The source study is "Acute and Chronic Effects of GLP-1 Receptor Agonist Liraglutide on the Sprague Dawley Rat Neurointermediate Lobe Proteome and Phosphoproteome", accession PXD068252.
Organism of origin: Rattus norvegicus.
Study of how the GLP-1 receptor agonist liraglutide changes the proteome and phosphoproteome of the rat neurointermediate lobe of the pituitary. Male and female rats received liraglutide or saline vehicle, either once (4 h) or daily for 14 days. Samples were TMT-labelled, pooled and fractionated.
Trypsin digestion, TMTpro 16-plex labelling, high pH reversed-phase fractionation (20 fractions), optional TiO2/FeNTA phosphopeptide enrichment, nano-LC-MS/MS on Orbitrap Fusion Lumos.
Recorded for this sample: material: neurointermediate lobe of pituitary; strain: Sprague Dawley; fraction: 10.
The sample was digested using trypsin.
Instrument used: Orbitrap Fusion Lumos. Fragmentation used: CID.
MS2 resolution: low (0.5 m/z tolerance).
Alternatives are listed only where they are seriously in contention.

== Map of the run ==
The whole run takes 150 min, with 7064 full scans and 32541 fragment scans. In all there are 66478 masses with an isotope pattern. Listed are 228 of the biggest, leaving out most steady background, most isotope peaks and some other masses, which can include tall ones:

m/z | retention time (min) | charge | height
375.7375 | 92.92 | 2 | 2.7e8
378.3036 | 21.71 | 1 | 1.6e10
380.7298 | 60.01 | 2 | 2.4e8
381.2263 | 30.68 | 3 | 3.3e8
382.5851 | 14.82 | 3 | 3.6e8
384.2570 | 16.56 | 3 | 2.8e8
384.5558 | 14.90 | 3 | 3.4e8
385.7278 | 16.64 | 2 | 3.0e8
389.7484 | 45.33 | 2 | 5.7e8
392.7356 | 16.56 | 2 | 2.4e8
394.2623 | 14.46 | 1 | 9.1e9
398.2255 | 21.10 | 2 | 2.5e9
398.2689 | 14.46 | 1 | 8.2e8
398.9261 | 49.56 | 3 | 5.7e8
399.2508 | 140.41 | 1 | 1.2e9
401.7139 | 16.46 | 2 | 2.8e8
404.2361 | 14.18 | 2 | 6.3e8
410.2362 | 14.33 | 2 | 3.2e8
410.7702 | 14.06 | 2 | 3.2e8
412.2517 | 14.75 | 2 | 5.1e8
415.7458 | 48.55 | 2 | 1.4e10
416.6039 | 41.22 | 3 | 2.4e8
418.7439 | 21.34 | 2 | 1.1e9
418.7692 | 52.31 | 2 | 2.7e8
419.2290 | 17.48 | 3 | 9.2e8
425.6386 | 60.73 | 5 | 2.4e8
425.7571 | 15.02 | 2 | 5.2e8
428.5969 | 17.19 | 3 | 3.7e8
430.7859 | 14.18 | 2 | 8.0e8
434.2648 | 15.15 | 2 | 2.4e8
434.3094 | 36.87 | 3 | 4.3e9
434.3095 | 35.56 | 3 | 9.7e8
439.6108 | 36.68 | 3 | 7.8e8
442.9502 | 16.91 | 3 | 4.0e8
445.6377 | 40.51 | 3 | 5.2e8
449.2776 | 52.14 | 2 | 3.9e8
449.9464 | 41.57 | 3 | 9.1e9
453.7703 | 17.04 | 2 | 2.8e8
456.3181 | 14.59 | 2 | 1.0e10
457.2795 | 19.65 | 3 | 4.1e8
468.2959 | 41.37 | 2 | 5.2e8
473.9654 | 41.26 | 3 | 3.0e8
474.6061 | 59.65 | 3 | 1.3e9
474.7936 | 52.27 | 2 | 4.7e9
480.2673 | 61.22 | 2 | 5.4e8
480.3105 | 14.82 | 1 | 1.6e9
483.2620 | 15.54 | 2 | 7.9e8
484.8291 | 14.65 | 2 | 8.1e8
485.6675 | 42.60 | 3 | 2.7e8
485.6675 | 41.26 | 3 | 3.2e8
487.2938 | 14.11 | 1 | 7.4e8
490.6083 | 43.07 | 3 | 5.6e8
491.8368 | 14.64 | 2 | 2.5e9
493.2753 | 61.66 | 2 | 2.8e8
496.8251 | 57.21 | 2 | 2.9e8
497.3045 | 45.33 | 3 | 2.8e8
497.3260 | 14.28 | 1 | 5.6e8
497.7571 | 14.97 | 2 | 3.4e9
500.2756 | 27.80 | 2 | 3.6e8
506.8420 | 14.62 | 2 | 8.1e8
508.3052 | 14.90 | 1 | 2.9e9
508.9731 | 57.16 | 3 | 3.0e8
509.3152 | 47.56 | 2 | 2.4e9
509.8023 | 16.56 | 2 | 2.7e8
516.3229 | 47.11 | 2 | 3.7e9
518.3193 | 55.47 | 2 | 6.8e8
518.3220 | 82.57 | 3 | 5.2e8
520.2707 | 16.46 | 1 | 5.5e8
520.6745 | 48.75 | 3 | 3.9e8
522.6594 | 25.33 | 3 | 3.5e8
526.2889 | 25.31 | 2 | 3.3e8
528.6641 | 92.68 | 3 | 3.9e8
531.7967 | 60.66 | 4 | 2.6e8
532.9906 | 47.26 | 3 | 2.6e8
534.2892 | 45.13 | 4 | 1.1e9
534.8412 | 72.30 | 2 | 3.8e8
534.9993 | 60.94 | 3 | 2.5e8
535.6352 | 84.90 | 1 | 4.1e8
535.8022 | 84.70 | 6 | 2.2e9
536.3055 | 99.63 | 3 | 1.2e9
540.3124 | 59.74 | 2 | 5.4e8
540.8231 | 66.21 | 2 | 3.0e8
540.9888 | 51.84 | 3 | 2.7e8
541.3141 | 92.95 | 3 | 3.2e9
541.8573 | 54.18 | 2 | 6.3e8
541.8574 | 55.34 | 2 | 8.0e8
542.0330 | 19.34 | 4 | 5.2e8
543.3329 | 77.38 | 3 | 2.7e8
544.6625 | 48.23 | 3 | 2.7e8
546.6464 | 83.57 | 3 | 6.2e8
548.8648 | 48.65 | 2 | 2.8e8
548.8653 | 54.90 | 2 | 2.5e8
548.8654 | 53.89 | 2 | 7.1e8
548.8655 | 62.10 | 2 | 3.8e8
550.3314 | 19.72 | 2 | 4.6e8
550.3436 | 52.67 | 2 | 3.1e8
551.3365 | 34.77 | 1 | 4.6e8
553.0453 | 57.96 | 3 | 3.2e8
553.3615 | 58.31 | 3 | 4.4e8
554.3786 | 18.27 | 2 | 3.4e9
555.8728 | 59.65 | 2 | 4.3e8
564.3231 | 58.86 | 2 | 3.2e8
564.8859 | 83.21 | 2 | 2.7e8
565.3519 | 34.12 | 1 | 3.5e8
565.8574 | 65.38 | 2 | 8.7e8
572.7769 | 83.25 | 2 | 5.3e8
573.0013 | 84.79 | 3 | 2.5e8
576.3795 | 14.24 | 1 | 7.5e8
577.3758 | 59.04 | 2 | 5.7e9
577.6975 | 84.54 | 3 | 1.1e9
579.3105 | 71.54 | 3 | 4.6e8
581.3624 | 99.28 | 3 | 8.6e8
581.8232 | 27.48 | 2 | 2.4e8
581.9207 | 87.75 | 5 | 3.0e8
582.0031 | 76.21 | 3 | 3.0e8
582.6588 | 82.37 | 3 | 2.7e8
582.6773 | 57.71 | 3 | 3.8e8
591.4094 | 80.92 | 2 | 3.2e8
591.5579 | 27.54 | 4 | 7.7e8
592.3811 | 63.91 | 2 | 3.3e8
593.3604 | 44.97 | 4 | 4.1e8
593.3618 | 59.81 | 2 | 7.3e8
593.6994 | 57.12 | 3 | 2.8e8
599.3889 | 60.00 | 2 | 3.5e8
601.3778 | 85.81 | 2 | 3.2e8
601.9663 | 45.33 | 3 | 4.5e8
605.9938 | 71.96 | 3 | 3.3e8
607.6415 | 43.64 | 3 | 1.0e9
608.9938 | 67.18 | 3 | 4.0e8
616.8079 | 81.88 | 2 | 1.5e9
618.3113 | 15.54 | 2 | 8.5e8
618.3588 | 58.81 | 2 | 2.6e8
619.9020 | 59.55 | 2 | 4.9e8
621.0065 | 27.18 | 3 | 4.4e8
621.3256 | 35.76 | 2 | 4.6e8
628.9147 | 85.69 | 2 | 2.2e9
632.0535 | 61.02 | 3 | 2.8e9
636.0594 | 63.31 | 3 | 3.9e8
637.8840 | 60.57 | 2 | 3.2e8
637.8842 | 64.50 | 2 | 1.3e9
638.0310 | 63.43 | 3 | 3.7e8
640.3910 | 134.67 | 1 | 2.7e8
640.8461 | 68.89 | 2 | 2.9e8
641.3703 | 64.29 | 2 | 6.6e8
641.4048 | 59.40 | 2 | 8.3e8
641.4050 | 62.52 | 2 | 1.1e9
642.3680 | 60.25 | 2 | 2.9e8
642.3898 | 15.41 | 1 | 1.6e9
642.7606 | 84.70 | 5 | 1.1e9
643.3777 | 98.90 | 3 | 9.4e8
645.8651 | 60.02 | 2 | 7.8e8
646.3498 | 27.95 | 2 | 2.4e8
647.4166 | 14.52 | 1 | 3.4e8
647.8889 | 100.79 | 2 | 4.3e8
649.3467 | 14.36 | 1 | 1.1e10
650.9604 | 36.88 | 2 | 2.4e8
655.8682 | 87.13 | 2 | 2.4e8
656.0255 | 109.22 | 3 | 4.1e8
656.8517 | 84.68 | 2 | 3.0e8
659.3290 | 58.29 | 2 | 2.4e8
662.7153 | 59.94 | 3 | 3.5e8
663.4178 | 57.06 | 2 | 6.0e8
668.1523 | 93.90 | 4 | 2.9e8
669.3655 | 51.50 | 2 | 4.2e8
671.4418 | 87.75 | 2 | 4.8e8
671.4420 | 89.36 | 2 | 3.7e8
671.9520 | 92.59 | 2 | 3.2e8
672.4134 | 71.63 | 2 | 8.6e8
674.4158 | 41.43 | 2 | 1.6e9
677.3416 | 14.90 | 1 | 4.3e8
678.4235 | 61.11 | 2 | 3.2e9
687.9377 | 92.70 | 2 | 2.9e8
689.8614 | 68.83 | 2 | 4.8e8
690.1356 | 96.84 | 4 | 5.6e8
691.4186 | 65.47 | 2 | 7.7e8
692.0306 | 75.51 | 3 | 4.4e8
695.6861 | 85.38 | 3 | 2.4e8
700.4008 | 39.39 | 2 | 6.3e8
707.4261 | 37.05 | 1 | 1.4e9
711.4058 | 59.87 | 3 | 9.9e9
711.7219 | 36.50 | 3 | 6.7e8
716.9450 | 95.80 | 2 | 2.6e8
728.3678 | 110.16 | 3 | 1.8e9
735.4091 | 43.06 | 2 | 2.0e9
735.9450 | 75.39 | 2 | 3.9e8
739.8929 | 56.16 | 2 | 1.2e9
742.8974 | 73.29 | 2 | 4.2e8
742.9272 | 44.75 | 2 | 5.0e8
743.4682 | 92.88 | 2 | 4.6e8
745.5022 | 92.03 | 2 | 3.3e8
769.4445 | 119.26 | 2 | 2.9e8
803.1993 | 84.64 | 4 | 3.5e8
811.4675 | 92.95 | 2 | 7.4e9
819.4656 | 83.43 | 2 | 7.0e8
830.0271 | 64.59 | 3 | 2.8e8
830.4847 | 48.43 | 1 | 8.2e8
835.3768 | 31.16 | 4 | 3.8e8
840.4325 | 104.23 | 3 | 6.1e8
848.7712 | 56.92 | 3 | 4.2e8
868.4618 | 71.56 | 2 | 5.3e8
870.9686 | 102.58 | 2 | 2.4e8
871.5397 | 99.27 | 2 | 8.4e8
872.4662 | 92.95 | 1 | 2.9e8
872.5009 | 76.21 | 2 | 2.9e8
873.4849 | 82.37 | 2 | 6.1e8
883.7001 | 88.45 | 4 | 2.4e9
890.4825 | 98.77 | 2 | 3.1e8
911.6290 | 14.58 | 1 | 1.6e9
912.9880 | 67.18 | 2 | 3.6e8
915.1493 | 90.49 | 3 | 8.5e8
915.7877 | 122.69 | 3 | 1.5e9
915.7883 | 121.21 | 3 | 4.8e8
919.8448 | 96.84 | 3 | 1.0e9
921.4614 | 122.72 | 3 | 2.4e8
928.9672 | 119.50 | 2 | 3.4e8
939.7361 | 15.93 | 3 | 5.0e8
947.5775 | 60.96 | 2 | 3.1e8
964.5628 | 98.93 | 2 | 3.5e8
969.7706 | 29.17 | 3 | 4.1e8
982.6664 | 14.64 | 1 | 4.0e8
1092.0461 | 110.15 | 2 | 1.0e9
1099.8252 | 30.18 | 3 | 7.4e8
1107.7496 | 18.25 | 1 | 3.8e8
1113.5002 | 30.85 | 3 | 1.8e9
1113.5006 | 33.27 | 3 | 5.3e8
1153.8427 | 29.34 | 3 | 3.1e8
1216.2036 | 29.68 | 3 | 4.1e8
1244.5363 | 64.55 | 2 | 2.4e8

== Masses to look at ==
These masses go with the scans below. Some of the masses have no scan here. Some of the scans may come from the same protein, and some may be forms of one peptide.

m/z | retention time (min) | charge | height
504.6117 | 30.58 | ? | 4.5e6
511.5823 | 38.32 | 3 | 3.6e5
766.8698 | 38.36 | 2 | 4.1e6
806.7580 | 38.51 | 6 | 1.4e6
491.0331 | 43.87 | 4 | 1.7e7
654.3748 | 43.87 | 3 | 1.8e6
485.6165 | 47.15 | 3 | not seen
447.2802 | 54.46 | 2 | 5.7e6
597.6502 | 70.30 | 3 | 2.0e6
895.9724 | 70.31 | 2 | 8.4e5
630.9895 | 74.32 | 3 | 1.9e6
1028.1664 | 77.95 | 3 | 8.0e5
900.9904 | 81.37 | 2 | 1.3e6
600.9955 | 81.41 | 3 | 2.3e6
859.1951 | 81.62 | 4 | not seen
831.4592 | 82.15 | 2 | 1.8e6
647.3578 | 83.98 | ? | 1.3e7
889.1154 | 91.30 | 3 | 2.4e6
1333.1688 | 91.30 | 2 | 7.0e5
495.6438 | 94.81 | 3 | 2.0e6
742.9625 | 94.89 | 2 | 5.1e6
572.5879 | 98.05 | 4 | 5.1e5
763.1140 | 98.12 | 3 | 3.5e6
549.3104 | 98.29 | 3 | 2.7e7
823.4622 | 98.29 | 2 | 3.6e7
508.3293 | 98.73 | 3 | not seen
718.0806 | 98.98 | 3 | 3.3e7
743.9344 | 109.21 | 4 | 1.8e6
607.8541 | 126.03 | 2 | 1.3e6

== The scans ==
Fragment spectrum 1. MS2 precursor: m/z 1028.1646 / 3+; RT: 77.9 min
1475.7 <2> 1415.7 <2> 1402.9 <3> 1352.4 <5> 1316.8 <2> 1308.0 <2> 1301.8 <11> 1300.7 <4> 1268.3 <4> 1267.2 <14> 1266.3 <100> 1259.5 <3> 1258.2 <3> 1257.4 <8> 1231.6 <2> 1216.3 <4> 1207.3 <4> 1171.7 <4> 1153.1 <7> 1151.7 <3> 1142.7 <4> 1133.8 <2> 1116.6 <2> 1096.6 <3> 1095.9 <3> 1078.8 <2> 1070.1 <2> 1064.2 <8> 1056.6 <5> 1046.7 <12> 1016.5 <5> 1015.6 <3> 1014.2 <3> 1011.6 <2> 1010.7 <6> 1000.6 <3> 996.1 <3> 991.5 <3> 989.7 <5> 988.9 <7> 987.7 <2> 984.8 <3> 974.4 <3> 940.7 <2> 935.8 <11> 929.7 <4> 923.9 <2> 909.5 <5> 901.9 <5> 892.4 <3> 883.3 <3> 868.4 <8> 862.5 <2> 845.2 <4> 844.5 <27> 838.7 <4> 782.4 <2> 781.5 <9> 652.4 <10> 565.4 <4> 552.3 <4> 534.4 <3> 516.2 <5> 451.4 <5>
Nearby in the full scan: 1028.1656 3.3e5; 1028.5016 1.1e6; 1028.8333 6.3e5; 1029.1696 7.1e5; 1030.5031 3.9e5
Putative peptide: MFTTAPENVDK(tmtpro)EDEDFQESNK(tmtpro) (prob. 0.99)
Protein: Ceruloplasmin (Cp, P13635)
Labelled peaks:
m/z 451.4: y(1)
m/z 534.4: b(5)-H2O
m/z 552.3: b(5)
m/z 565.4: y(2)
m/z 652.4: y(3)
m/z 781.5: y(4)
m/z 782.4: y(4) 13C
m/z 844.5: y(16)^3+
m/z 868.4: y(17)^3+
m/z 892.4: b(8)
m/z 909.5: y(5)
m/z 935.8: y(19)^3+
m/z 991.5: b(9)
m/z 1014.2: b(15)^2+
m/z 1046.7: y(12)^2+
m/z 1056.6: y(6)
m/z 1151.7: b(17)^2+
m/z 1153.1: y(14)^2+
m/z 1171.7: y(7)
m/z 1216.3: b(18)^2+
m/z 1257.4: y(16)-H2O^2+
m/z 1266.3: y(16)^2+
m/z 1300.7: y(8)
m/z 1301.8: y(17)^2+
m/z 1316.8: b(20)^2+
m/z 1352.4: y(18)^2+
m/z 1402.9: y(19)^2+
m/z 1415.7: y(9)

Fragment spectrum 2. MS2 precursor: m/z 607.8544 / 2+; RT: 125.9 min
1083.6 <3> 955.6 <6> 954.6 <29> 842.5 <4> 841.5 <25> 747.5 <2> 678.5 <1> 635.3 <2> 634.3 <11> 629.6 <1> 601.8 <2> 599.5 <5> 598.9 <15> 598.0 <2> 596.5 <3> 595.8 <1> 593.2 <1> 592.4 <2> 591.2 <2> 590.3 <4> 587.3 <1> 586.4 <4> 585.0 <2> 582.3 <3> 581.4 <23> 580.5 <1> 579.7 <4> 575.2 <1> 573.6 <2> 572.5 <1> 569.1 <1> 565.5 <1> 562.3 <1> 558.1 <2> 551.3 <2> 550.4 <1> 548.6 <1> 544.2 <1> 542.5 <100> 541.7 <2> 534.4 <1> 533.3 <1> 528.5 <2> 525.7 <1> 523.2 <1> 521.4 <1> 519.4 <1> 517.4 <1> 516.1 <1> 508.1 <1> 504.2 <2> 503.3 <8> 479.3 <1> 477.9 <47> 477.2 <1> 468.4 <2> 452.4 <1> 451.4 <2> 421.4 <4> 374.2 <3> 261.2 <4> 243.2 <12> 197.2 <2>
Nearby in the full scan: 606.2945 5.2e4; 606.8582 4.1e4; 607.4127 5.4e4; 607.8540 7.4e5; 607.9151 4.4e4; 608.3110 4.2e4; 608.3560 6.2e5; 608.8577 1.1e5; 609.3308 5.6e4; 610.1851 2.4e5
Putative peptide: (tmtpro)-YLPYLEL (prob. 0.99)
Protein: Receptor-type tyrosine-protein phosphatase N2 (Ptprn2, Q63475)
Labelled peaks:
m/z 243.2: y(2)-H2O
m/z 261.2: y(2)
m/z 374.2: y(3)
m/z 581.4: b(2)
m/z 582.3: b(2) 13C
m/z 598.9: prec-H2O^2+
m/z 634.3: y(5)
m/z 635.3: y(5) 13C
m/z 841.5: b(4)
m/z 842.5: b(4) 13C
m/z 954.6: b(5)
m/z 955.6: b(5) 13C
m/z 1083.6: b(6)

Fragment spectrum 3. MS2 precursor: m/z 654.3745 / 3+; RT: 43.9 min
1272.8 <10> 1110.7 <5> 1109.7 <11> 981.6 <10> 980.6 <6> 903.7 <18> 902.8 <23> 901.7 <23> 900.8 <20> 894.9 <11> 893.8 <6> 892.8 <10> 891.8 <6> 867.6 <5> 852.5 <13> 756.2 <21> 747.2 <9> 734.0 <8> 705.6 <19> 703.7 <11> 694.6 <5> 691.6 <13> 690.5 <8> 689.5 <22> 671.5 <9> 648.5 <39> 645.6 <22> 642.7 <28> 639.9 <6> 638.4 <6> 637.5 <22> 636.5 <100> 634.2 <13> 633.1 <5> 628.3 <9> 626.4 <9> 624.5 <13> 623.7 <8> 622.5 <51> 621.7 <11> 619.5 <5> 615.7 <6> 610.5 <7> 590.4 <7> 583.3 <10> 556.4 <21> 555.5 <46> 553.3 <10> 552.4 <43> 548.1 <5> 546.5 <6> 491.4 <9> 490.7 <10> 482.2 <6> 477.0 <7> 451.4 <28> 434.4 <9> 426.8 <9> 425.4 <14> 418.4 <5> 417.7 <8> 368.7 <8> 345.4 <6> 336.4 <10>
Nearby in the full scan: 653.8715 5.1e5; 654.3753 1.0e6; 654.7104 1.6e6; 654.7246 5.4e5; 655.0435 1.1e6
Putative peptide: (tmtpro)-NHPTLIEYHTK(tmtpro) (prob. 0.99)
Protein: Apolipoprotein A-I (Apoa1, P04639)
Labelled peaks:
m/z 345.4: y(3)^2+
m/z 425.4: b(5)-H2O^2+
m/z 426.8: y(4)^2+
m/z 434.4: b(5)^2+ or y(1)-NH3
m/z 451.4: y(1)
m/z 491.4: y(5)^2+
m/z 546.5: b(7)-H2O^2+
m/z 548.1: y(6)^2+
m/z 552.4: y(2)
m/z 553.3: y(2) 13C
m/z 555.5: b(7)^2+
m/z 636.5: b(8)^2+ or b(3)-NH3
m/z 648.5: prec-H2O^3+
m/z 671.5: y(3)-H2O
m/z 689.5: y(3)
m/z 690.5: y(3) 13C
m/z 703.7: y(9)^2+
m/z 705.6: b(9)^2+
m/z 747.2: b(10)-H2O^2+
m/z 756.2: b(10)^2+
m/z 852.5: y(4)
m/z 867.6: b(5)
m/z 980.6: b(6)
m/z 981.6: y(5)
m/z 1109.7: b(7)
m/z 1110.7: b(7) 13C
m/z 1272.8: b(8)

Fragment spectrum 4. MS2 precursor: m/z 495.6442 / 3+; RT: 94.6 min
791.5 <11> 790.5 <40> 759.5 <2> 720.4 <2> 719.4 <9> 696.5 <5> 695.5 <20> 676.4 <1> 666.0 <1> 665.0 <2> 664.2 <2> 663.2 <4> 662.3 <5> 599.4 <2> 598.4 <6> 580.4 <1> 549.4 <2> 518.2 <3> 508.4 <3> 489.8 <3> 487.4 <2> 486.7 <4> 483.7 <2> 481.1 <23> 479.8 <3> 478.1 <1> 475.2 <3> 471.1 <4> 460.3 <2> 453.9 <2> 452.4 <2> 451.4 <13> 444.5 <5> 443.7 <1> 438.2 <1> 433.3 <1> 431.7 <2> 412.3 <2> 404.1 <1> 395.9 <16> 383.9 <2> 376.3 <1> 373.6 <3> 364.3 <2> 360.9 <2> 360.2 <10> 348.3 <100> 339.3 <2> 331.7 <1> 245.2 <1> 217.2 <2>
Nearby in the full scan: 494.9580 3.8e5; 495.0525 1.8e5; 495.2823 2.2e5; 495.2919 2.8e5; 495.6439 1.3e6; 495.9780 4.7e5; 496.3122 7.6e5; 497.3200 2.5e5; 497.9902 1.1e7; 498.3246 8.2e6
Putative peptide: (tmtpro)-MIIGAPFK(tmtpro) (prob. 0.99)
Protein: Glutathione S-transferase alpha-4 (Gsta4, P14942)
Labelled peaks:
m/z 348.3: y(3)^2+
m/z 360.2: b(4)^2+
m/z 395.9: b(5)^2+
m/z 412.3: y(5)^2+
m/z 444.5: b(6)^2+
m/z 451.4: y(1)
m/z 452.4: y(1) 13C
m/z 598.4: y(2)
m/z 599.4: y(2) 13C
m/z 695.5: y(3)
m/z 696.5: y(3) 13C
m/z 719.4: b(4)
m/z 720.4: b(4) 13C
m/z 790.5: b(5)
m/z 791.5: b(5) 13C

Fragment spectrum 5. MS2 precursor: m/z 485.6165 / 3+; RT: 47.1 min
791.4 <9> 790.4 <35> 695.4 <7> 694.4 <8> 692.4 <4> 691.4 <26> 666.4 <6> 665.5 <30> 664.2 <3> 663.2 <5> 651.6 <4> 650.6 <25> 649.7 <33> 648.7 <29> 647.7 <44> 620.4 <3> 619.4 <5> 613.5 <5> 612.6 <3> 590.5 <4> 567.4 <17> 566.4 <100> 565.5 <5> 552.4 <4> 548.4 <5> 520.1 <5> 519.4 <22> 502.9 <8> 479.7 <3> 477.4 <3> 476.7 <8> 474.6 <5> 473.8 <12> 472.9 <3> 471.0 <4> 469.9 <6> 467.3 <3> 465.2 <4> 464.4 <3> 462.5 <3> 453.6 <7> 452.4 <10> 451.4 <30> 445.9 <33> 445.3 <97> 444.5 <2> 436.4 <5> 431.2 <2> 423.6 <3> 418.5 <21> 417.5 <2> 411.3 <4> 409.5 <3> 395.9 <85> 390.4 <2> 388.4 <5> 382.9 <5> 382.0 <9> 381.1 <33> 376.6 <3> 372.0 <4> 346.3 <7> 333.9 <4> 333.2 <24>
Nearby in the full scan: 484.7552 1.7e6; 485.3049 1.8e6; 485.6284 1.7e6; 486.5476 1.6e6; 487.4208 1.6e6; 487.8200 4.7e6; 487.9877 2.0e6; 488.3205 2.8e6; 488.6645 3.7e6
Putative peptide: (tmtpro)-EQEVVDK(tmtpro) (prob. 0.90)
Protein: Protein S100-B (S100b, P04631)
Labelled peaks:
m/z 333.2: y(3)^2+
m/z 395.9: b(4)^2+
m/z 445.3: b(5)^2+
m/z 451.4: y(1)
m/z 452.4: y(1) 13C
m/z 548.4: y(2)-H2O
m/z 566.4: y(2)
m/z 567.4: y(2) 13C
m/z 665.5: y(3)
m/z 666.4: y(3) 13C
m/z 691.4: b(3)
m/z 692.4: b(3) 13C
m/z 790.4: b(4)
m/z 791.4: b(4) 13C

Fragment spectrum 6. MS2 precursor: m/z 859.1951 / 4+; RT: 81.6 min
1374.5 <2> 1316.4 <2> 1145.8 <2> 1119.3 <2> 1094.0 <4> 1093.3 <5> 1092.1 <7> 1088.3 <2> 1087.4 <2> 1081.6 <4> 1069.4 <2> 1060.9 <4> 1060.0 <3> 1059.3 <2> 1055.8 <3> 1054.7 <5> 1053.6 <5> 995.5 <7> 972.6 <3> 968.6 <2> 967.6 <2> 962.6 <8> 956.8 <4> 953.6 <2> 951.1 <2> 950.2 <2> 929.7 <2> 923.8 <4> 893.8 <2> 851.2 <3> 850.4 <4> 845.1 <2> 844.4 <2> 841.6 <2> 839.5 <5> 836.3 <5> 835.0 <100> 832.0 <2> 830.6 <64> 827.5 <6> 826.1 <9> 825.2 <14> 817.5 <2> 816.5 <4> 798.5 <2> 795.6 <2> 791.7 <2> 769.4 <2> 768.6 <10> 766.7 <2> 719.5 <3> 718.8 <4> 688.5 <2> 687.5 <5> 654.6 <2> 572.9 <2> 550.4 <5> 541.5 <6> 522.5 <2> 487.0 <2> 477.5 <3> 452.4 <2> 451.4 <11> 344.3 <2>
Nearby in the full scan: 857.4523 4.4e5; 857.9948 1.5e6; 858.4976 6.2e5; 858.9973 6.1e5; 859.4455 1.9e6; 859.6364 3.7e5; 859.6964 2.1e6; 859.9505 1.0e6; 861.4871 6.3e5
Putative peptide: (tmtpro)-K(tmtpro)SEQPEEVLSS(ph)EEETAGVEHVK(tmtpro) (prob. 0.60); or (tmtpro)-K(tmtpro)SEQPEEVLS(ph)SEEETAGVEHVK(tmtpro) (prob. 0.35)
Protein: Receptor-type tyrosine-protein phosphatase N2 (Ptprn2, Q63475)
Labelled peaks, assuming the first:
m/z 451.4: y(1)
m/z 452.4: y(1) 13C
m/z 477.5: b(3)^2+
m/z 541.5: b(4)^2+
m/z 550.4: y(2)
m/z 572.9: y(8)^2+
m/z 654.6: b(6)^2+
m/z 687.5: y(3)
m/z 688.5: y(3) 13C
m/z 768.6: b(8)^2+
m/z 798.5: y(4)-H2O
m/z 816.5: y(4)
m/z 817.5: y(4) 13C
m/z 825.2: b(9)^2+
m/z 835.0: prec-H3PO4^4+
m/z 844.4: y(13)-H3PO4^2+
m/z 950.2: y(14)^2+
m/z 953.6: b(3)
m/z 962.6: b(21)-H3PO4^3+ or b(20)^3+
m/z 972.6: y(6)
m/z 1145.8: b(14)^2+

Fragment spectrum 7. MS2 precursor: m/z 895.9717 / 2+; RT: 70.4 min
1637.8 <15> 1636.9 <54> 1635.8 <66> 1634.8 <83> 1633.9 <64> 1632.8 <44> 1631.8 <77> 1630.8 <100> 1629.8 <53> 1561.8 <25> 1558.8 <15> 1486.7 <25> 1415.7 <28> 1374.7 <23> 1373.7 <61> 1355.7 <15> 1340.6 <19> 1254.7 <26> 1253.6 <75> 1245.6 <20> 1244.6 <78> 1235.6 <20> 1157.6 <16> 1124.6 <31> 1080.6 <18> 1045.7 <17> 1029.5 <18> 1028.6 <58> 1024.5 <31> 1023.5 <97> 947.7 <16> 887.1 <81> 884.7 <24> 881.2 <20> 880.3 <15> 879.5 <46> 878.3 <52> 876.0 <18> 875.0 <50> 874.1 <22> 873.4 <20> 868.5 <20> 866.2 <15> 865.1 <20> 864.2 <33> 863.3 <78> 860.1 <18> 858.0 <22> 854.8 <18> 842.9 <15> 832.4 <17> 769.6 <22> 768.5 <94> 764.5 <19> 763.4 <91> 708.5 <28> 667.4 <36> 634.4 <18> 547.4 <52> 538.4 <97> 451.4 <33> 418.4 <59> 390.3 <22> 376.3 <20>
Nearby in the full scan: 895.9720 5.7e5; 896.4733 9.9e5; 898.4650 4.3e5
Putative peptide: (tmtpro)-LESEMETESK(tmtpro) (prob. 0.99)
Protein: La-related protein 7 (Larp7, Q5XI01)
Labelled peaks:
m/z 390.3: a(1)
m/z 418.4: b(1)
m/z 451.4: y(1)
m/z 538.4: y(2)
m/z 547.4: b(2)
m/z 634.4: b(3)
m/z 667.4: y(3)
m/z 763.4: b(4)
m/z 764.5: b(4) 13C
m/z 768.5: y(4)
m/z 769.6: y(4) 13C
m/z 887.1: prec-H2O^2+
m/z 1023.5: b(6)
m/z 1024.5: b(6) 13C
m/z 1028.6: y(6)
m/z 1029.5: y(6) 13C
m/z 1124.6: b(7)
m/z 1157.6: y(7)
m/z 1235.6: b(8)-H2O
m/z 1244.6: y(8)
m/z 1245.6: y(8) 13C
m/z 1253.6: b(8)
m/z 1254.7: b(8) 13C
m/z 1340.6: b(9)
m/z 1355.7: y(9)-H2O
m/z 1373.7: y(9)
m/z 1374.7: y(9) 13C

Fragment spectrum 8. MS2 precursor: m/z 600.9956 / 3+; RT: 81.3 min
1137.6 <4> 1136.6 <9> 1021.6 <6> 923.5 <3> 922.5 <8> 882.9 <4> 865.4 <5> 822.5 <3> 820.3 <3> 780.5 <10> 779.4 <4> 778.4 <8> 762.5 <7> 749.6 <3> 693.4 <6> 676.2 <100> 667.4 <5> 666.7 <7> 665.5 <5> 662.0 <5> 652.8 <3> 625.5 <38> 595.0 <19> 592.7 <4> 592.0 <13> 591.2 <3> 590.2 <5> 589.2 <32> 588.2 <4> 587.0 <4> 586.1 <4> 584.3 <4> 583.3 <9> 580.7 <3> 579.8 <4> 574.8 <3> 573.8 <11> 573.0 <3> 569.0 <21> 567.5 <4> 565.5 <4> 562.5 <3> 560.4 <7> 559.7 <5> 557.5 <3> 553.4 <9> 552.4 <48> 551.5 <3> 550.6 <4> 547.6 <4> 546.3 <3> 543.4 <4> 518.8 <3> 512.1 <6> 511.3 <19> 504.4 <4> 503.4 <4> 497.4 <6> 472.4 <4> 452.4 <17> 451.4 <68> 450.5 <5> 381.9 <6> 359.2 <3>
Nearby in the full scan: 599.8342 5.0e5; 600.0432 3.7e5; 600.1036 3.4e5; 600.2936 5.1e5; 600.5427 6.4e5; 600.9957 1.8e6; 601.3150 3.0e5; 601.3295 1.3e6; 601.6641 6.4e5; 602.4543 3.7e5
Putative peptide: (tmtpro)-M(ox)YYSGVDLTK(tmtpro) (prob. 0.99)
Protein: Ceruloplasmin (Cp, P13635)
Labelled peaks:
m/z 451.4: y(1)
m/z 452.4: y(1) 13C
m/z 511.3: b(6)^2+
m/z 552.4: y(2)
m/z 553.4: y(2) 13C
m/z 569.0: b(7)^2+
m/z 595.0: prec-H2O^3+
m/z 625.5: b(8)^2+
m/z 665.5: y(3)
m/z 676.2: b(9)^2+
m/z 762.5: y(4)-H2O
m/z 778.4: b(3)
m/z 779.4: b(3) 13C
m/z 780.5: y(4)
m/z 865.4: b(4)
m/z 922.5: b(5)
m/z 923.5: b(5) 13C
m/z 1021.6: b(6)
m/z 1136.6: b(7)
m/z 1137.6: b(7) 13C

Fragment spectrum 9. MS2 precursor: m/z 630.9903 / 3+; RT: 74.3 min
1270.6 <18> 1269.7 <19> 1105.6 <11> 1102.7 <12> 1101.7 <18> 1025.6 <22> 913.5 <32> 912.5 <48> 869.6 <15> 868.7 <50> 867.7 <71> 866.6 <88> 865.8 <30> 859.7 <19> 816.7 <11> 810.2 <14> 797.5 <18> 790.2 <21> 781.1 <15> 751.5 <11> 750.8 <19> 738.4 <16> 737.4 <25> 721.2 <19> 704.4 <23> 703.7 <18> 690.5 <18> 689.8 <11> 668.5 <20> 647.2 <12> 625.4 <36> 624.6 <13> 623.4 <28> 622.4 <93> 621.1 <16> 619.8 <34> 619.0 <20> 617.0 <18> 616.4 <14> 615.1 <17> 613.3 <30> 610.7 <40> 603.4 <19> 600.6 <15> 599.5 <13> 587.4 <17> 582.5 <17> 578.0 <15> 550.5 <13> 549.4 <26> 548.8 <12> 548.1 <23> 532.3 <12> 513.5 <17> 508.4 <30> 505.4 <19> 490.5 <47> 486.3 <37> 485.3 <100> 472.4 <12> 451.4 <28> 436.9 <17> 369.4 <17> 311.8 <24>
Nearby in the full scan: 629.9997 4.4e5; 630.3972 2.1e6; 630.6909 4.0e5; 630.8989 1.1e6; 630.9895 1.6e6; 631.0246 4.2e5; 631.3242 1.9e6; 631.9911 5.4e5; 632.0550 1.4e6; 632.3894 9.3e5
Putative peptide: (tmtpro)-SLYEDLEDHPNVR (prob. 0.99)
Protein: von Hippel-Lindau disease tumor suppressor (Vhl, Q64259)
Labelled peaks:
m/z 311.8: y(5)^2+
m/z 369.4: y(6)^2+
m/z 485.3: y(4)
m/z 486.3: y(4) 13C
m/z 490.5: y(8)^2+
m/z 505.4: b(2)
m/z 513.5: b(6)^2+
m/z 548.1: y(9)^2+
m/z 578.0: b(7)^2+
m/z 622.4: y(5)
m/z 623.4: y(5) 13C
m/z 625.4: prec-H2O^3+
m/z 668.5: b(3)
m/z 737.4: y(6)
m/z 750.8: y(12)^2+
m/z 797.5: b(4)
m/z 866.6: y(7)
m/z 912.5: b(5)
m/z 913.5: b(5) 13C
m/z 1025.6: b(6)
m/z 1269.7: b(8)
m/z 1270.6: b(8) 13C

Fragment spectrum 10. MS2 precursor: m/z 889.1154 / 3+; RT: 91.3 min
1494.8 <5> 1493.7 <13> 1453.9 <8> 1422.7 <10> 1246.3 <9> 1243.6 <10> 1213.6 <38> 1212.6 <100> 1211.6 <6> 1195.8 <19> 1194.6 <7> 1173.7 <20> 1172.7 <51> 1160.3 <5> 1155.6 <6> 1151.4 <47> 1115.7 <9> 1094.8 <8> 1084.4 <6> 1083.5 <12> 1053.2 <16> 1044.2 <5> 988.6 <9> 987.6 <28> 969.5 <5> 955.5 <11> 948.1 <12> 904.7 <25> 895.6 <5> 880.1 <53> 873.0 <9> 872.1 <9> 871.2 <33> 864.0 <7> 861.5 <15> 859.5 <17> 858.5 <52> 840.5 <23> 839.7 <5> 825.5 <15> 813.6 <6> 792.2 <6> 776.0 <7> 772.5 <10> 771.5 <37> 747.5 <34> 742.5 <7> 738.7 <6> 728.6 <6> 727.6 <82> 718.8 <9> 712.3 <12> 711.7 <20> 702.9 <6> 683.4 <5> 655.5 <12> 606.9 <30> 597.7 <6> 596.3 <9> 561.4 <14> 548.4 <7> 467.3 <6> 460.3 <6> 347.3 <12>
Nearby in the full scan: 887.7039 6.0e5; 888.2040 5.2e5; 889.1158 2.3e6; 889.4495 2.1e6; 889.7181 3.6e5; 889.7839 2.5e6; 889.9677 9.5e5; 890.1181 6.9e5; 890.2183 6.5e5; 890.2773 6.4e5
Putative peptide: (tmtpro)-ENYEDQEPLAGQESPITLATR (prob. 0.99)
Protein: Tankyrase 1 binding protein 1 (Tnks1bp1, D3ZF26)
Labelled peaks:
m/z 347.3: y(3)
m/z 460.3: y(4)
m/z 548.4: b(2)
m/z 561.4: y(5)
m/z 606.9: b(7)^2+
m/z 655.5: b(8)^2+
m/z 683.4: a(3)
m/z 727.6: y(14)^2+
m/z 747.5: b(10)^2+
m/z 771.5: y(7)
m/z 772.5: y(7) 13C
m/z 776.0: b(11)^2+
m/z 792.2: y(15)^2+
m/z 840.5: b(4)
m/z 858.5: y(8)
m/z 859.5: y(8) 13C
m/z 895.6: b(13)-H2O^2+
m/z 904.7: b(13)^2+ or y(17)-H2O^2+
m/z 948.1: b(14)^2+
m/z 955.5: b(5)
m/z 987.6: y(9)
m/z 988.6: y(9) 13C
m/z 1044.2: b(16)-H2O^2+
m/z 1053.2: b(16)^2+
m/z 1083.5: b(6)
m/z 1084.4: b(6) 13C
m/z 1094.8: b(17)-H2O^2+
m/z 1115.7: y(10)
m/z 1151.4: b(18)-H2O^2+
m/z 1155.6: y(11)-NH3
m/z 1160.3: b(18)^2+
m/z 1172.7: y(11)
m/z 1173.7: y(11) 13C
m/z 1194.6: b(7)-H2O
m/z 1195.8: b(19)^2+
m/z 1212.6: b(7)
m/z 1213.6: b(7) 13C
m/z 1243.6: y(12)
m/z 1246.3: b(20)^2+
m/z 1422.7: b(9)
m/z 1453.9: y(14)
m/z 1493.7: b(10)
m/z 1494.8: b(10) 13C

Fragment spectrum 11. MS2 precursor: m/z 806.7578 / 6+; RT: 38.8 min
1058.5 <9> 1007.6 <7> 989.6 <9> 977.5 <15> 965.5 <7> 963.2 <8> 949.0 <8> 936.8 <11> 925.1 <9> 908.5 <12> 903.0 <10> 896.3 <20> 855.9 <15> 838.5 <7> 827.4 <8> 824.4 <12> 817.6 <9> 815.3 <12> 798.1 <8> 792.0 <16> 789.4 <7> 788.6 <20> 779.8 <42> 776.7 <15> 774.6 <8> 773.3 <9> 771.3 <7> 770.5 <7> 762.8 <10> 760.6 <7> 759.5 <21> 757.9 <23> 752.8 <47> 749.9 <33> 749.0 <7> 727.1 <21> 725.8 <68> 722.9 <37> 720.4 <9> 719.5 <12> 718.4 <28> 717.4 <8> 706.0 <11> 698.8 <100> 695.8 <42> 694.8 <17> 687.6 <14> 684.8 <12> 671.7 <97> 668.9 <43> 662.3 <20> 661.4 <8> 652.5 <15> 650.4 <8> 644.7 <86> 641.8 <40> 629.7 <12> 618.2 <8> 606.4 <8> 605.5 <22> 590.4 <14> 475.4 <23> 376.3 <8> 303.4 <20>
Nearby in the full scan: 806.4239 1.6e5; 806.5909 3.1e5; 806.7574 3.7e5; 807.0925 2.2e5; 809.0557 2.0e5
Putative peptide: no peptide assigned

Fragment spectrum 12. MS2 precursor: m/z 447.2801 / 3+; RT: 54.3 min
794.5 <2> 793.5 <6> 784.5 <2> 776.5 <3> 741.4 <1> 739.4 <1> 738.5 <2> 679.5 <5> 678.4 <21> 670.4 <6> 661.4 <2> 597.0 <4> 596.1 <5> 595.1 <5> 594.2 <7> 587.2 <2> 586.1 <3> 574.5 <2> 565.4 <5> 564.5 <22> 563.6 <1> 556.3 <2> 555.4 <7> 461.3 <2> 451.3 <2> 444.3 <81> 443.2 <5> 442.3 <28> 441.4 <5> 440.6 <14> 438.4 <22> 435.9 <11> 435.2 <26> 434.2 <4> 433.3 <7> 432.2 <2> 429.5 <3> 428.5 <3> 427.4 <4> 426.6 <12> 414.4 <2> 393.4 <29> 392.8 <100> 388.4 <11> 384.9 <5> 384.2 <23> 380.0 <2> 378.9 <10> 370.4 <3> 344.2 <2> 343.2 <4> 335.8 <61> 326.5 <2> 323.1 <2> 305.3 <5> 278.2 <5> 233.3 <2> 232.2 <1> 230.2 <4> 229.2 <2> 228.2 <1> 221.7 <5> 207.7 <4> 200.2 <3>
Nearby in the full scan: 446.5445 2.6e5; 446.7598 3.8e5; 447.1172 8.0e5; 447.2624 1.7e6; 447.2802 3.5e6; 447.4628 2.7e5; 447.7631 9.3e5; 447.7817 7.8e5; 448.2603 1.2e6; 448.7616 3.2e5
Putative peptide: no confident match

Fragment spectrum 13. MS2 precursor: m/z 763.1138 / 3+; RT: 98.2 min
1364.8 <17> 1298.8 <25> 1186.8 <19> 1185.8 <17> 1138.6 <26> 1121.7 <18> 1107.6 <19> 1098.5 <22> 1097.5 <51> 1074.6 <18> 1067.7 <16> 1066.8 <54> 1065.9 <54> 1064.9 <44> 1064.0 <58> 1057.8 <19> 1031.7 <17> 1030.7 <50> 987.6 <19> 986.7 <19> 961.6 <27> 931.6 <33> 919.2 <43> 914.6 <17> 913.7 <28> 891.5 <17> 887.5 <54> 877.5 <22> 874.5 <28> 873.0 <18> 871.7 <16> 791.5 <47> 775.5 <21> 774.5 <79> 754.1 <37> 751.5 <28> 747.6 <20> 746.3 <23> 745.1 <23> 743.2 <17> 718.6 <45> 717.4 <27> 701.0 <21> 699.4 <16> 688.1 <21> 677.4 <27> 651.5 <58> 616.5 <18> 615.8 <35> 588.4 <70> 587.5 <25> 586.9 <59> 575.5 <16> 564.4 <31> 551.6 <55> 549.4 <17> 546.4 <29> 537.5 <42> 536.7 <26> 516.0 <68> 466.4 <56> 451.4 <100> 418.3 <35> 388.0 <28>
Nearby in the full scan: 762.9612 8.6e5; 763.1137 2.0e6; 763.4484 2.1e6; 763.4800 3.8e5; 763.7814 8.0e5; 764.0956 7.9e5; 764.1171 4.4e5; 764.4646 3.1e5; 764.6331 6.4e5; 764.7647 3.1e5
Putative peptide: (tmtpro)-LQSQLGVAEAVLGEHK(tmtpro) (prob. 0.99)
Protein: FYVE and coiled-coil domain-containing protein 1 (Fyco1, D3Z9D2)
Labelled peaks:
m/z 388.0: y(4)^2+
m/z 418.3: b(1)
m/z 451.4: y(1)
m/z 546.4: b(2)
m/z 551.6: b(8)^2+
m/z 588.4: y(2)
m/z 615.8: b(9)^2+
m/z 651.5: b(10)^2+
m/z 699.4: y(3)-H2O
m/z 701.0: b(11)^2+
m/z 717.4: y(3)
m/z 774.5: y(4)
m/z 775.5: y(4) 13C
m/z 871.7: y(14)^2+
m/z 874.5: b(5)
m/z 887.5: y(5)
m/z 913.7: b(6)-H2O
m/z 914.6: b(6)-H2O 13C
m/z 919.2: b(15)^2+
m/z 931.6: b(6)
m/z 986.7: y(6)
m/z 1030.7: b(7)
m/z 1031.7: b(7) 13C
m/z 1057.8: y(7)
m/z 1186.8: y(8)

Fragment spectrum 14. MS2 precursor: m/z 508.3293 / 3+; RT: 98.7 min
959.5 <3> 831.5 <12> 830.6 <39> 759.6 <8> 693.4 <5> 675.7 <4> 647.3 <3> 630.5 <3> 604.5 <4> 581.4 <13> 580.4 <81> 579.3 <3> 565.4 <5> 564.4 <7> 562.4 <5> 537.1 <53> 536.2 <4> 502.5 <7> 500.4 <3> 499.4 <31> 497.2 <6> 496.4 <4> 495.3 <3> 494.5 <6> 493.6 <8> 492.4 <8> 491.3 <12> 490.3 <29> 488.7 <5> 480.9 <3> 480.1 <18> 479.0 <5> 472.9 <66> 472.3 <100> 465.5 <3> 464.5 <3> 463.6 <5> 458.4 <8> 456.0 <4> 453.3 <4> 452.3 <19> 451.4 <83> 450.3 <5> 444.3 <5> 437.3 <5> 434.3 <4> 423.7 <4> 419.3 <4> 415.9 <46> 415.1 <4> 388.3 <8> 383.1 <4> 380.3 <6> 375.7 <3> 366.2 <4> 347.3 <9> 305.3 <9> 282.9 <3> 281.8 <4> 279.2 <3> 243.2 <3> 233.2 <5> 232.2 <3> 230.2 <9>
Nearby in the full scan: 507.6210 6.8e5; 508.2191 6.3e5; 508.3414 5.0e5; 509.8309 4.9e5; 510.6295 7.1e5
Putative peptide: (tmtpro)-VLLEAIEK(tmtpro) (prob. 0.99)
Protein: Pre-mRNA-processing factor 39 (Prpf39, D4A5S9)
Labelled peaks:
m/z 347.3: y(3)^2+
m/z 415.9: b(5)^2+
m/z 451.4: y(1)
m/z 452.3: y(1) 13C
m/z 472.3: b(6)^2+
m/z 499.4: b(2)-H2O
m/z 500.4: b(2)-H2O 13C
m/z 537.1: b(7)^2+
m/z 562.4: y(2)-H2O
m/z 580.4: y(2)
m/z 581.4: y(2) 13C
m/z 630.5: b(3)
m/z 693.4: y(3)
m/z 759.6: b(4)
m/z 830.6: b(5)
m/z 831.5: b(5) 13C

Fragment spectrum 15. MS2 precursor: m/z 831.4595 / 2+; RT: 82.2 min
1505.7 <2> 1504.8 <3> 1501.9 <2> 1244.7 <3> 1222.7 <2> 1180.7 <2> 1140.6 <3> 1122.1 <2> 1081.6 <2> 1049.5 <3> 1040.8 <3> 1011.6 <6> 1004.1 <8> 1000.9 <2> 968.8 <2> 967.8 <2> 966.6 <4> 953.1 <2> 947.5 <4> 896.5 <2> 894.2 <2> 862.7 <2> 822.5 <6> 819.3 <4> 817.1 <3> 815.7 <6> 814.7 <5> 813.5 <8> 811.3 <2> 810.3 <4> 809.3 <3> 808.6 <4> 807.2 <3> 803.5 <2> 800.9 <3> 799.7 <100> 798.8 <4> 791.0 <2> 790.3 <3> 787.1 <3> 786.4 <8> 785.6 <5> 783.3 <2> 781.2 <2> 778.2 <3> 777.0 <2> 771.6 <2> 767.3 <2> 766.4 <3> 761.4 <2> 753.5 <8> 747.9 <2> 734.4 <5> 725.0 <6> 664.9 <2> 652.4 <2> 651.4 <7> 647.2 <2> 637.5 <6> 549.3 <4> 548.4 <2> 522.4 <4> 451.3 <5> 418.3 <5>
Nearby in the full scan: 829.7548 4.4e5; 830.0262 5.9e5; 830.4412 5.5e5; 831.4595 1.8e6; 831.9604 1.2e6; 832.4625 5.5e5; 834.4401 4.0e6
Putative peptide: (tmtpro)-IMSM(ox)IDEAK(tmtpro) (prob. 0.60); or (tmtpro)-IM(ox)SMIDEAK(tmtpro) (prob. 0.30)
Protein: Apolipoprotein A-I (Apoa1, P04639)
Labelled peaks, assuming the first:
m/z 418.3: b(1)
m/z 451.3: y(1)
m/z 522.4: y(2)
m/z 549.3: b(2)
m/z 651.4: y(3)
m/z 652.4: y(3) 13C
m/z 783.3: b(4)
m/z 822.5: prec-H2O^2+
m/z 896.5: b(5)
m/z 1011.6: b(6)
m/z 1140.6: b(7)
m/z 1244.7: y(8)

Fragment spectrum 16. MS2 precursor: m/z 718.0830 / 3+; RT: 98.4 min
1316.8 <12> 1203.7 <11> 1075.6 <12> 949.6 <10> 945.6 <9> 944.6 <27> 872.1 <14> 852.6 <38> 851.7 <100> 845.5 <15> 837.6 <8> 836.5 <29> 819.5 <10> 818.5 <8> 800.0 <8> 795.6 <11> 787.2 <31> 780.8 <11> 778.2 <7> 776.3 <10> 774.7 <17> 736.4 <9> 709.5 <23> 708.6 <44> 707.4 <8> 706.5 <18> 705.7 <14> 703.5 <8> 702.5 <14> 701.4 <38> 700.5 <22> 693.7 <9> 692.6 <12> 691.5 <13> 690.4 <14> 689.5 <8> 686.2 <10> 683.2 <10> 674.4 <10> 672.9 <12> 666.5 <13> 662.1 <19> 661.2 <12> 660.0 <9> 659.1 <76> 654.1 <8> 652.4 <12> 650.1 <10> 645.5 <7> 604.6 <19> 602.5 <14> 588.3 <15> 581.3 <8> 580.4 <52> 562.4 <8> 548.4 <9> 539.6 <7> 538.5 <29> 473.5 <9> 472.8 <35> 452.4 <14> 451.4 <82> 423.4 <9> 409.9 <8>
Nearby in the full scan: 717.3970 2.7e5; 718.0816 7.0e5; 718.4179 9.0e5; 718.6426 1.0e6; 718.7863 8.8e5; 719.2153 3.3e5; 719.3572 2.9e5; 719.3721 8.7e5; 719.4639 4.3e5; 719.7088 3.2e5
Putative peptide: (tmtpro)-GLELQVMQLQQEK(tmtpro) (prob. 0.99)
Protein: FYVE and coiled-coil domain-containing protein 1 (Fyco1, D3Z9D2)
Labelled peaks:
m/z 451.4: y(1)
m/z 452.4: y(1) 13C
m/z 472.8: b(6)^2+
m/z 538.5: b(7)^2+
m/z 562.4: y(2)-H2O
m/z 580.4: y(2)
m/z 581.3: y(2) 13C
m/z 602.5: b(8)^2+
m/z 645.5: y(8)-H2O^2+
m/z 650.1: b(9)-H2O^2+
m/z 659.1: b(9)^2+
m/z 689.5: a(4)
m/z 690.4: y(3)-H2O
m/z 708.6: y(3)
m/z 709.5: y(3) 13C
m/z 778.2: b(11)-H2O^2+
m/z 787.2: b(11)^2+
m/z 818.5: y(4)-H2O
m/z 819.5: y(4)-NH3
m/z 836.5: y(4)
m/z 837.6: y(4) 13C
m/z 845.5: b(5)
m/z 851.7: b(12)^2+
m/z 944.6: b(6)
m/z 945.6: b(6) 13C
m/z 949.6: y(5)
m/z 1075.6: b(7)
m/z 1203.7: b(8)
m/z 1316.8: b(9)

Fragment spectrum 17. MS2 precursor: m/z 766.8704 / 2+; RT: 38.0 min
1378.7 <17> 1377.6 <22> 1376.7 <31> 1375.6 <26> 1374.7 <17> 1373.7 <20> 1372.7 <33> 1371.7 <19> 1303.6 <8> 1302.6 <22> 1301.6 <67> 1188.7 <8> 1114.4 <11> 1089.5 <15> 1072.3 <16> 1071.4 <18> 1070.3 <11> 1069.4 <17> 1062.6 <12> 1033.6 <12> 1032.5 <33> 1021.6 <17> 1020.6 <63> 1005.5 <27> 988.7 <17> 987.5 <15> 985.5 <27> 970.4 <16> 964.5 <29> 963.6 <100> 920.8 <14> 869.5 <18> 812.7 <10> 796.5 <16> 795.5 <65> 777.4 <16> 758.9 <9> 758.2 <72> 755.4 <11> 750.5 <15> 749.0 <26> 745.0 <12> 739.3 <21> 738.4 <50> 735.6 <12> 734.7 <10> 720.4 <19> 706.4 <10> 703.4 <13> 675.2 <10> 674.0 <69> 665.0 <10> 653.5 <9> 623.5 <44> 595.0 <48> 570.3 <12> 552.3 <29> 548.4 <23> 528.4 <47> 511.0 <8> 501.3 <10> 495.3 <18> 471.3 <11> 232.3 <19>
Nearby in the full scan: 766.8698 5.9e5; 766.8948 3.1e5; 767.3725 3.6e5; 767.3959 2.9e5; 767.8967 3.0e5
Putative peptide: (tmtpro)-NEGTYYGPDGR (prob. 0.99)
Protein: Ceruloplasmin (Cp, P13635)
Labelled peaks:
m/z 232.3: y(2)
m/z 501.3: y(5)
m/z 548.4: b(2)
m/z 706.4: b(4)
m/z 758.2: prec-H2O^2+
m/z 869.5: b(5)
m/z 985.5: y(9)
m/z 1032.5: b(6)
m/z 1033.6: b(6) 13C
m/z 1071.4: b(7)-H2O
m/z 1089.5: b(7)
m/z 1114.4: y(10)
m/z 1301.6: b(9)
m/z 1302.6: b(9) 13C

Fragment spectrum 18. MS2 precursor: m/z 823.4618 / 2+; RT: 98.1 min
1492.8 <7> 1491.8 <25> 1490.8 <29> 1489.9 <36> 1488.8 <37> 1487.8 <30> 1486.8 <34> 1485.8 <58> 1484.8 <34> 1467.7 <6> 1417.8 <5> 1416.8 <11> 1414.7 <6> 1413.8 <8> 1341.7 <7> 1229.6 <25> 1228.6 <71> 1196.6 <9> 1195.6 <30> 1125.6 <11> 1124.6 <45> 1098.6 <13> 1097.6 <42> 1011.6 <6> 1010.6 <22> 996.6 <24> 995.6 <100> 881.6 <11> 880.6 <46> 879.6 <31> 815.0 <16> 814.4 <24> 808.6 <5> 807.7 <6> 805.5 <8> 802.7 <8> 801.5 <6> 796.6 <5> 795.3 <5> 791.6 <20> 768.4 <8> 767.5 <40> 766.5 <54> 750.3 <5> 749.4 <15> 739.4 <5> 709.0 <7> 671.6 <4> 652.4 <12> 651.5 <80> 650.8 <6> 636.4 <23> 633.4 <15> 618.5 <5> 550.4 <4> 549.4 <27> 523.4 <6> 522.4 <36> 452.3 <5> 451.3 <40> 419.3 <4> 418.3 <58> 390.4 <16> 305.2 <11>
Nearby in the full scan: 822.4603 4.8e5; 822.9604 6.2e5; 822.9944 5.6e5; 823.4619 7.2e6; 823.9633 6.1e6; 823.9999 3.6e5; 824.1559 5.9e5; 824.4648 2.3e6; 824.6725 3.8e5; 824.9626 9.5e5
Putative peptide: (tmtpro)-IMSMIDEAK(tmtpro) (prob. 0.99)
Protein: Apolipoprotein A-I (Apoa1, P04639)
Labelled peaks:
m/z 390.4: a(1)
m/z 418.3: b(1)
m/z 419.3: b(1) 13C
m/z 451.3: y(1)
m/z 452.3: y(1) 13C
m/z 522.4: y(2)
m/z 523.4: y(2) 13C
m/z 549.4: b(2)
m/z 550.4: b(2) 13C
m/z 618.5: b(3)-H2O
m/z 633.4: y(3)-H2O
m/z 636.4: b(3)
m/z 651.5: y(3)
m/z 652.4: y(3) 13C
m/z 739.4: a(4)
m/z 749.4: b(4)-H2O or y(4)-NH3
m/z 766.5: y(4)
m/z 814.4: prec-H2O^2+
m/z 879.6: y(5)
m/z 880.6: b(5)
m/z 881.6: b(5) 13C
m/z 995.6: b(6)
m/z 996.6: b(6) 13C
m/z 1010.6: y(6)
m/z 1011.6: y(6) 13C
m/z 1097.6: y(7)
m/z 1098.6: y(7) 13C
m/z 1124.6: b(7)
m/z 1125.6: b(7) 13C
m/z 1195.6: b(8)
m/z 1196.6: b(8) 13C
m/z 1228.6: y(8)
m/z 1229.6: y(8) 13C

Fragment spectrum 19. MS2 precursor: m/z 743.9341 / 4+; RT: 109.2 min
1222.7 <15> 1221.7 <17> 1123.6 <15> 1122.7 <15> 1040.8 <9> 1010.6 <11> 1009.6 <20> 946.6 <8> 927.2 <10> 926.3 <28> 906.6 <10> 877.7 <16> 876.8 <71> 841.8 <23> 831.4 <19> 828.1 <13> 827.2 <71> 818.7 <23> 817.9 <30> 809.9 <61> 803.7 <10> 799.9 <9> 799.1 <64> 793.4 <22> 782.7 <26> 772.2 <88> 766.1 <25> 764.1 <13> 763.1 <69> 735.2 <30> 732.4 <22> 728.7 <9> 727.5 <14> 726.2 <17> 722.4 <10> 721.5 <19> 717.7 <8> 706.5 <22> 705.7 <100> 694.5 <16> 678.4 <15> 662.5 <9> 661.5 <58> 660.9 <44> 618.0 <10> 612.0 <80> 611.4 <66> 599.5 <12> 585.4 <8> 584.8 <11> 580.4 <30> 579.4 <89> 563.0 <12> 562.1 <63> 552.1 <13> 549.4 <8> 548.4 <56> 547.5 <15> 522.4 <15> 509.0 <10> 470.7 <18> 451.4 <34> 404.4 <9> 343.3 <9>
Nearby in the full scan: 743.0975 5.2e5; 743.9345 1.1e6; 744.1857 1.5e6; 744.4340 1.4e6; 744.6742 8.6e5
Putative peptide: (tmtpro)-LFEISDIVVQDPSK(tmtpro)DVGAK(tmtpro) (prob. 0.99)
Protein: Phenylalanine--tRNA ligase beta subunit (Farsb, Q68FT7)
Labelled peaks:
m/z 451.4: y(1)
m/z 522.4: y(2)
m/z 579.4: y(3)
m/z 580.4: y(3) 13C
m/z 618.0: y(12)^3+
m/z 660.9: b(9)^2+
m/z 678.4: y(4)
m/z 694.5: b(3)
m/z 705.7: y(8)^2+
m/z 763.1: y(9)^2+
m/z 782.7: b(11)^2+
m/z 793.4: y(5)
m/z 803.7: y(17)^3+
m/z 827.2: y(10)^2+
m/z 831.4: b(12)^2+
m/z 876.8: y(11)^2+
m/z 926.3: y(12)^2+
m/z 1009.6: b(6)
m/z 1010.6: b(6) 13C
m/z 1122.7: b(7)
m/z 1221.7: b(8)
m/z 1222.7: b(8) 13C

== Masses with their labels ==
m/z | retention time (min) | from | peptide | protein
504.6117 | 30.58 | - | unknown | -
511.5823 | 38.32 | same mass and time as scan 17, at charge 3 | (tmtpro)-NEGTYYGPDGR | Cp
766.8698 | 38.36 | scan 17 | (tmtpro)-NEGTYYGPDGR | Cp
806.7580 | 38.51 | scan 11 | unknown | -
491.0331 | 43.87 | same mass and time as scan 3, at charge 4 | (tmtpro)-NHPTLIEYHTK(tmtpro) | Apoa1
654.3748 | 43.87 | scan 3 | (tmtpro)-NHPTLIEYHTK(tmtpro) | Apoa1
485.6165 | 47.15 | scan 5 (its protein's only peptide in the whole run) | (tmtpro)-EQEVVDK(tmtpro) | S100b (rests on one peptide)
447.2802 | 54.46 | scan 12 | unknown | -
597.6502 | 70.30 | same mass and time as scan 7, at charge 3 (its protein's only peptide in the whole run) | (tmtpro)-LESEMETESK(tmtpro) | Larp7 (rests on one peptide)
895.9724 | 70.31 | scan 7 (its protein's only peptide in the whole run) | (tmtpro)-LESEMETESK(tmtpro) | Larp7 (rests on one peptide)
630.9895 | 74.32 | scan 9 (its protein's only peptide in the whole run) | (tmtpro)-SLYEDLEDHPNVR | Vhl (rests on one peptide)
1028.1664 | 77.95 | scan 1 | MFTTAPENVDK(tmtpro)EDEDFQESNK(tmtpro) | Cp
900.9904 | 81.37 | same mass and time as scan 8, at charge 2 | (tmtpro)-M(ox)YYSGVDLTK(tmtpro) | Cp
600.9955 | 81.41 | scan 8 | (tmtpro)-M(ox)YYSGVDLTK(tmtpro) | Cp
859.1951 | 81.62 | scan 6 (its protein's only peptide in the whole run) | (tmtpro)-K(tmtpro)SEQPEEVLSS(ph)EEETAGVEHVK(tmtpro) (site uncertain) | Ptprn2 (rests on one peptide)
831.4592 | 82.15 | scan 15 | (tmtpro)-IMSM(ox)IDEAK(tmtpro) (site uncertain) | Apoa1
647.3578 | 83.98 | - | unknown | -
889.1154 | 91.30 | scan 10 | (tmtpro)-ENYEDQEPLAGQESPITLATR | Tnks1bp1
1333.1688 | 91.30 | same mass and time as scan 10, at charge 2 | (tmtpro)-ENYEDQEPLAGQESPITLATR | Tnks1bp1
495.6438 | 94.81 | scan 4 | (tmtpro)-MIIGAPFK(tmtpro) | Gsta4
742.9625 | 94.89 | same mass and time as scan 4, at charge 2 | (tmtpro)-MIIGAPFK(tmtpro) | Gsta4
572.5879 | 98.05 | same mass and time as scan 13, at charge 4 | (tmtpro)-LQSQLGVAEAVLGEHK(tmtpro) | Fyco1
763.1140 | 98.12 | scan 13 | (tmtpro)-LQSQLGVAEAVLGEHK(tmtpro) | Fyco1
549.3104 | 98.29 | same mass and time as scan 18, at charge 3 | (tmtpro)-IMSMIDEAK(tmtpro) | Apoa1
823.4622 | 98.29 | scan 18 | (tmtpro)-IMSMIDEAK(tmtpro) | Apoa1
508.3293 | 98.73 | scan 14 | (tmtpro)-VLLEAIEK(tmtpro) | Prpf39
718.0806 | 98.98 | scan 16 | (tmtpro)-GLELQVMQLQQEK(tmtpro) | Fyco1
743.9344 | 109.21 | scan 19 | (tmtpro)-LFEISDIVVQDPSK(tmtpro)DVGAK(tmtpro) | Farsb
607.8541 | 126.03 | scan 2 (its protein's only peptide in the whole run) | (tmtpro)-YLPYLEL | Ptprn2 (rests on one peptide)

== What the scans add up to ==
- Scans 1, 8 and 17: 3 peptides of Ceruloplasmin (Cp, P13635). These scans cover residues 485-495, 532-541 and 593-613 of its 1059 residues.
- Scans 2 and 6: 2 peptides of Receptor-type tyrosine-protein phosphatase N2 (Ptprn2, Q63475). These scans cover residues 153-159 and 415-436 of its 1004 residues.
- Scans 3, 15 and 18: 2 peptides of Apolipoprotein A-I (Apoa1, P04639). These scans cover residues 202-212 and 246-254 of its 259 residues.
- Scans 13 and 16: 2 peptides of FYVE and coiled-coil domain-containing protein 1 (Fyco1, D3Z9D2). These scans cover residues 782-797 and 919-931 of its 1451 residues.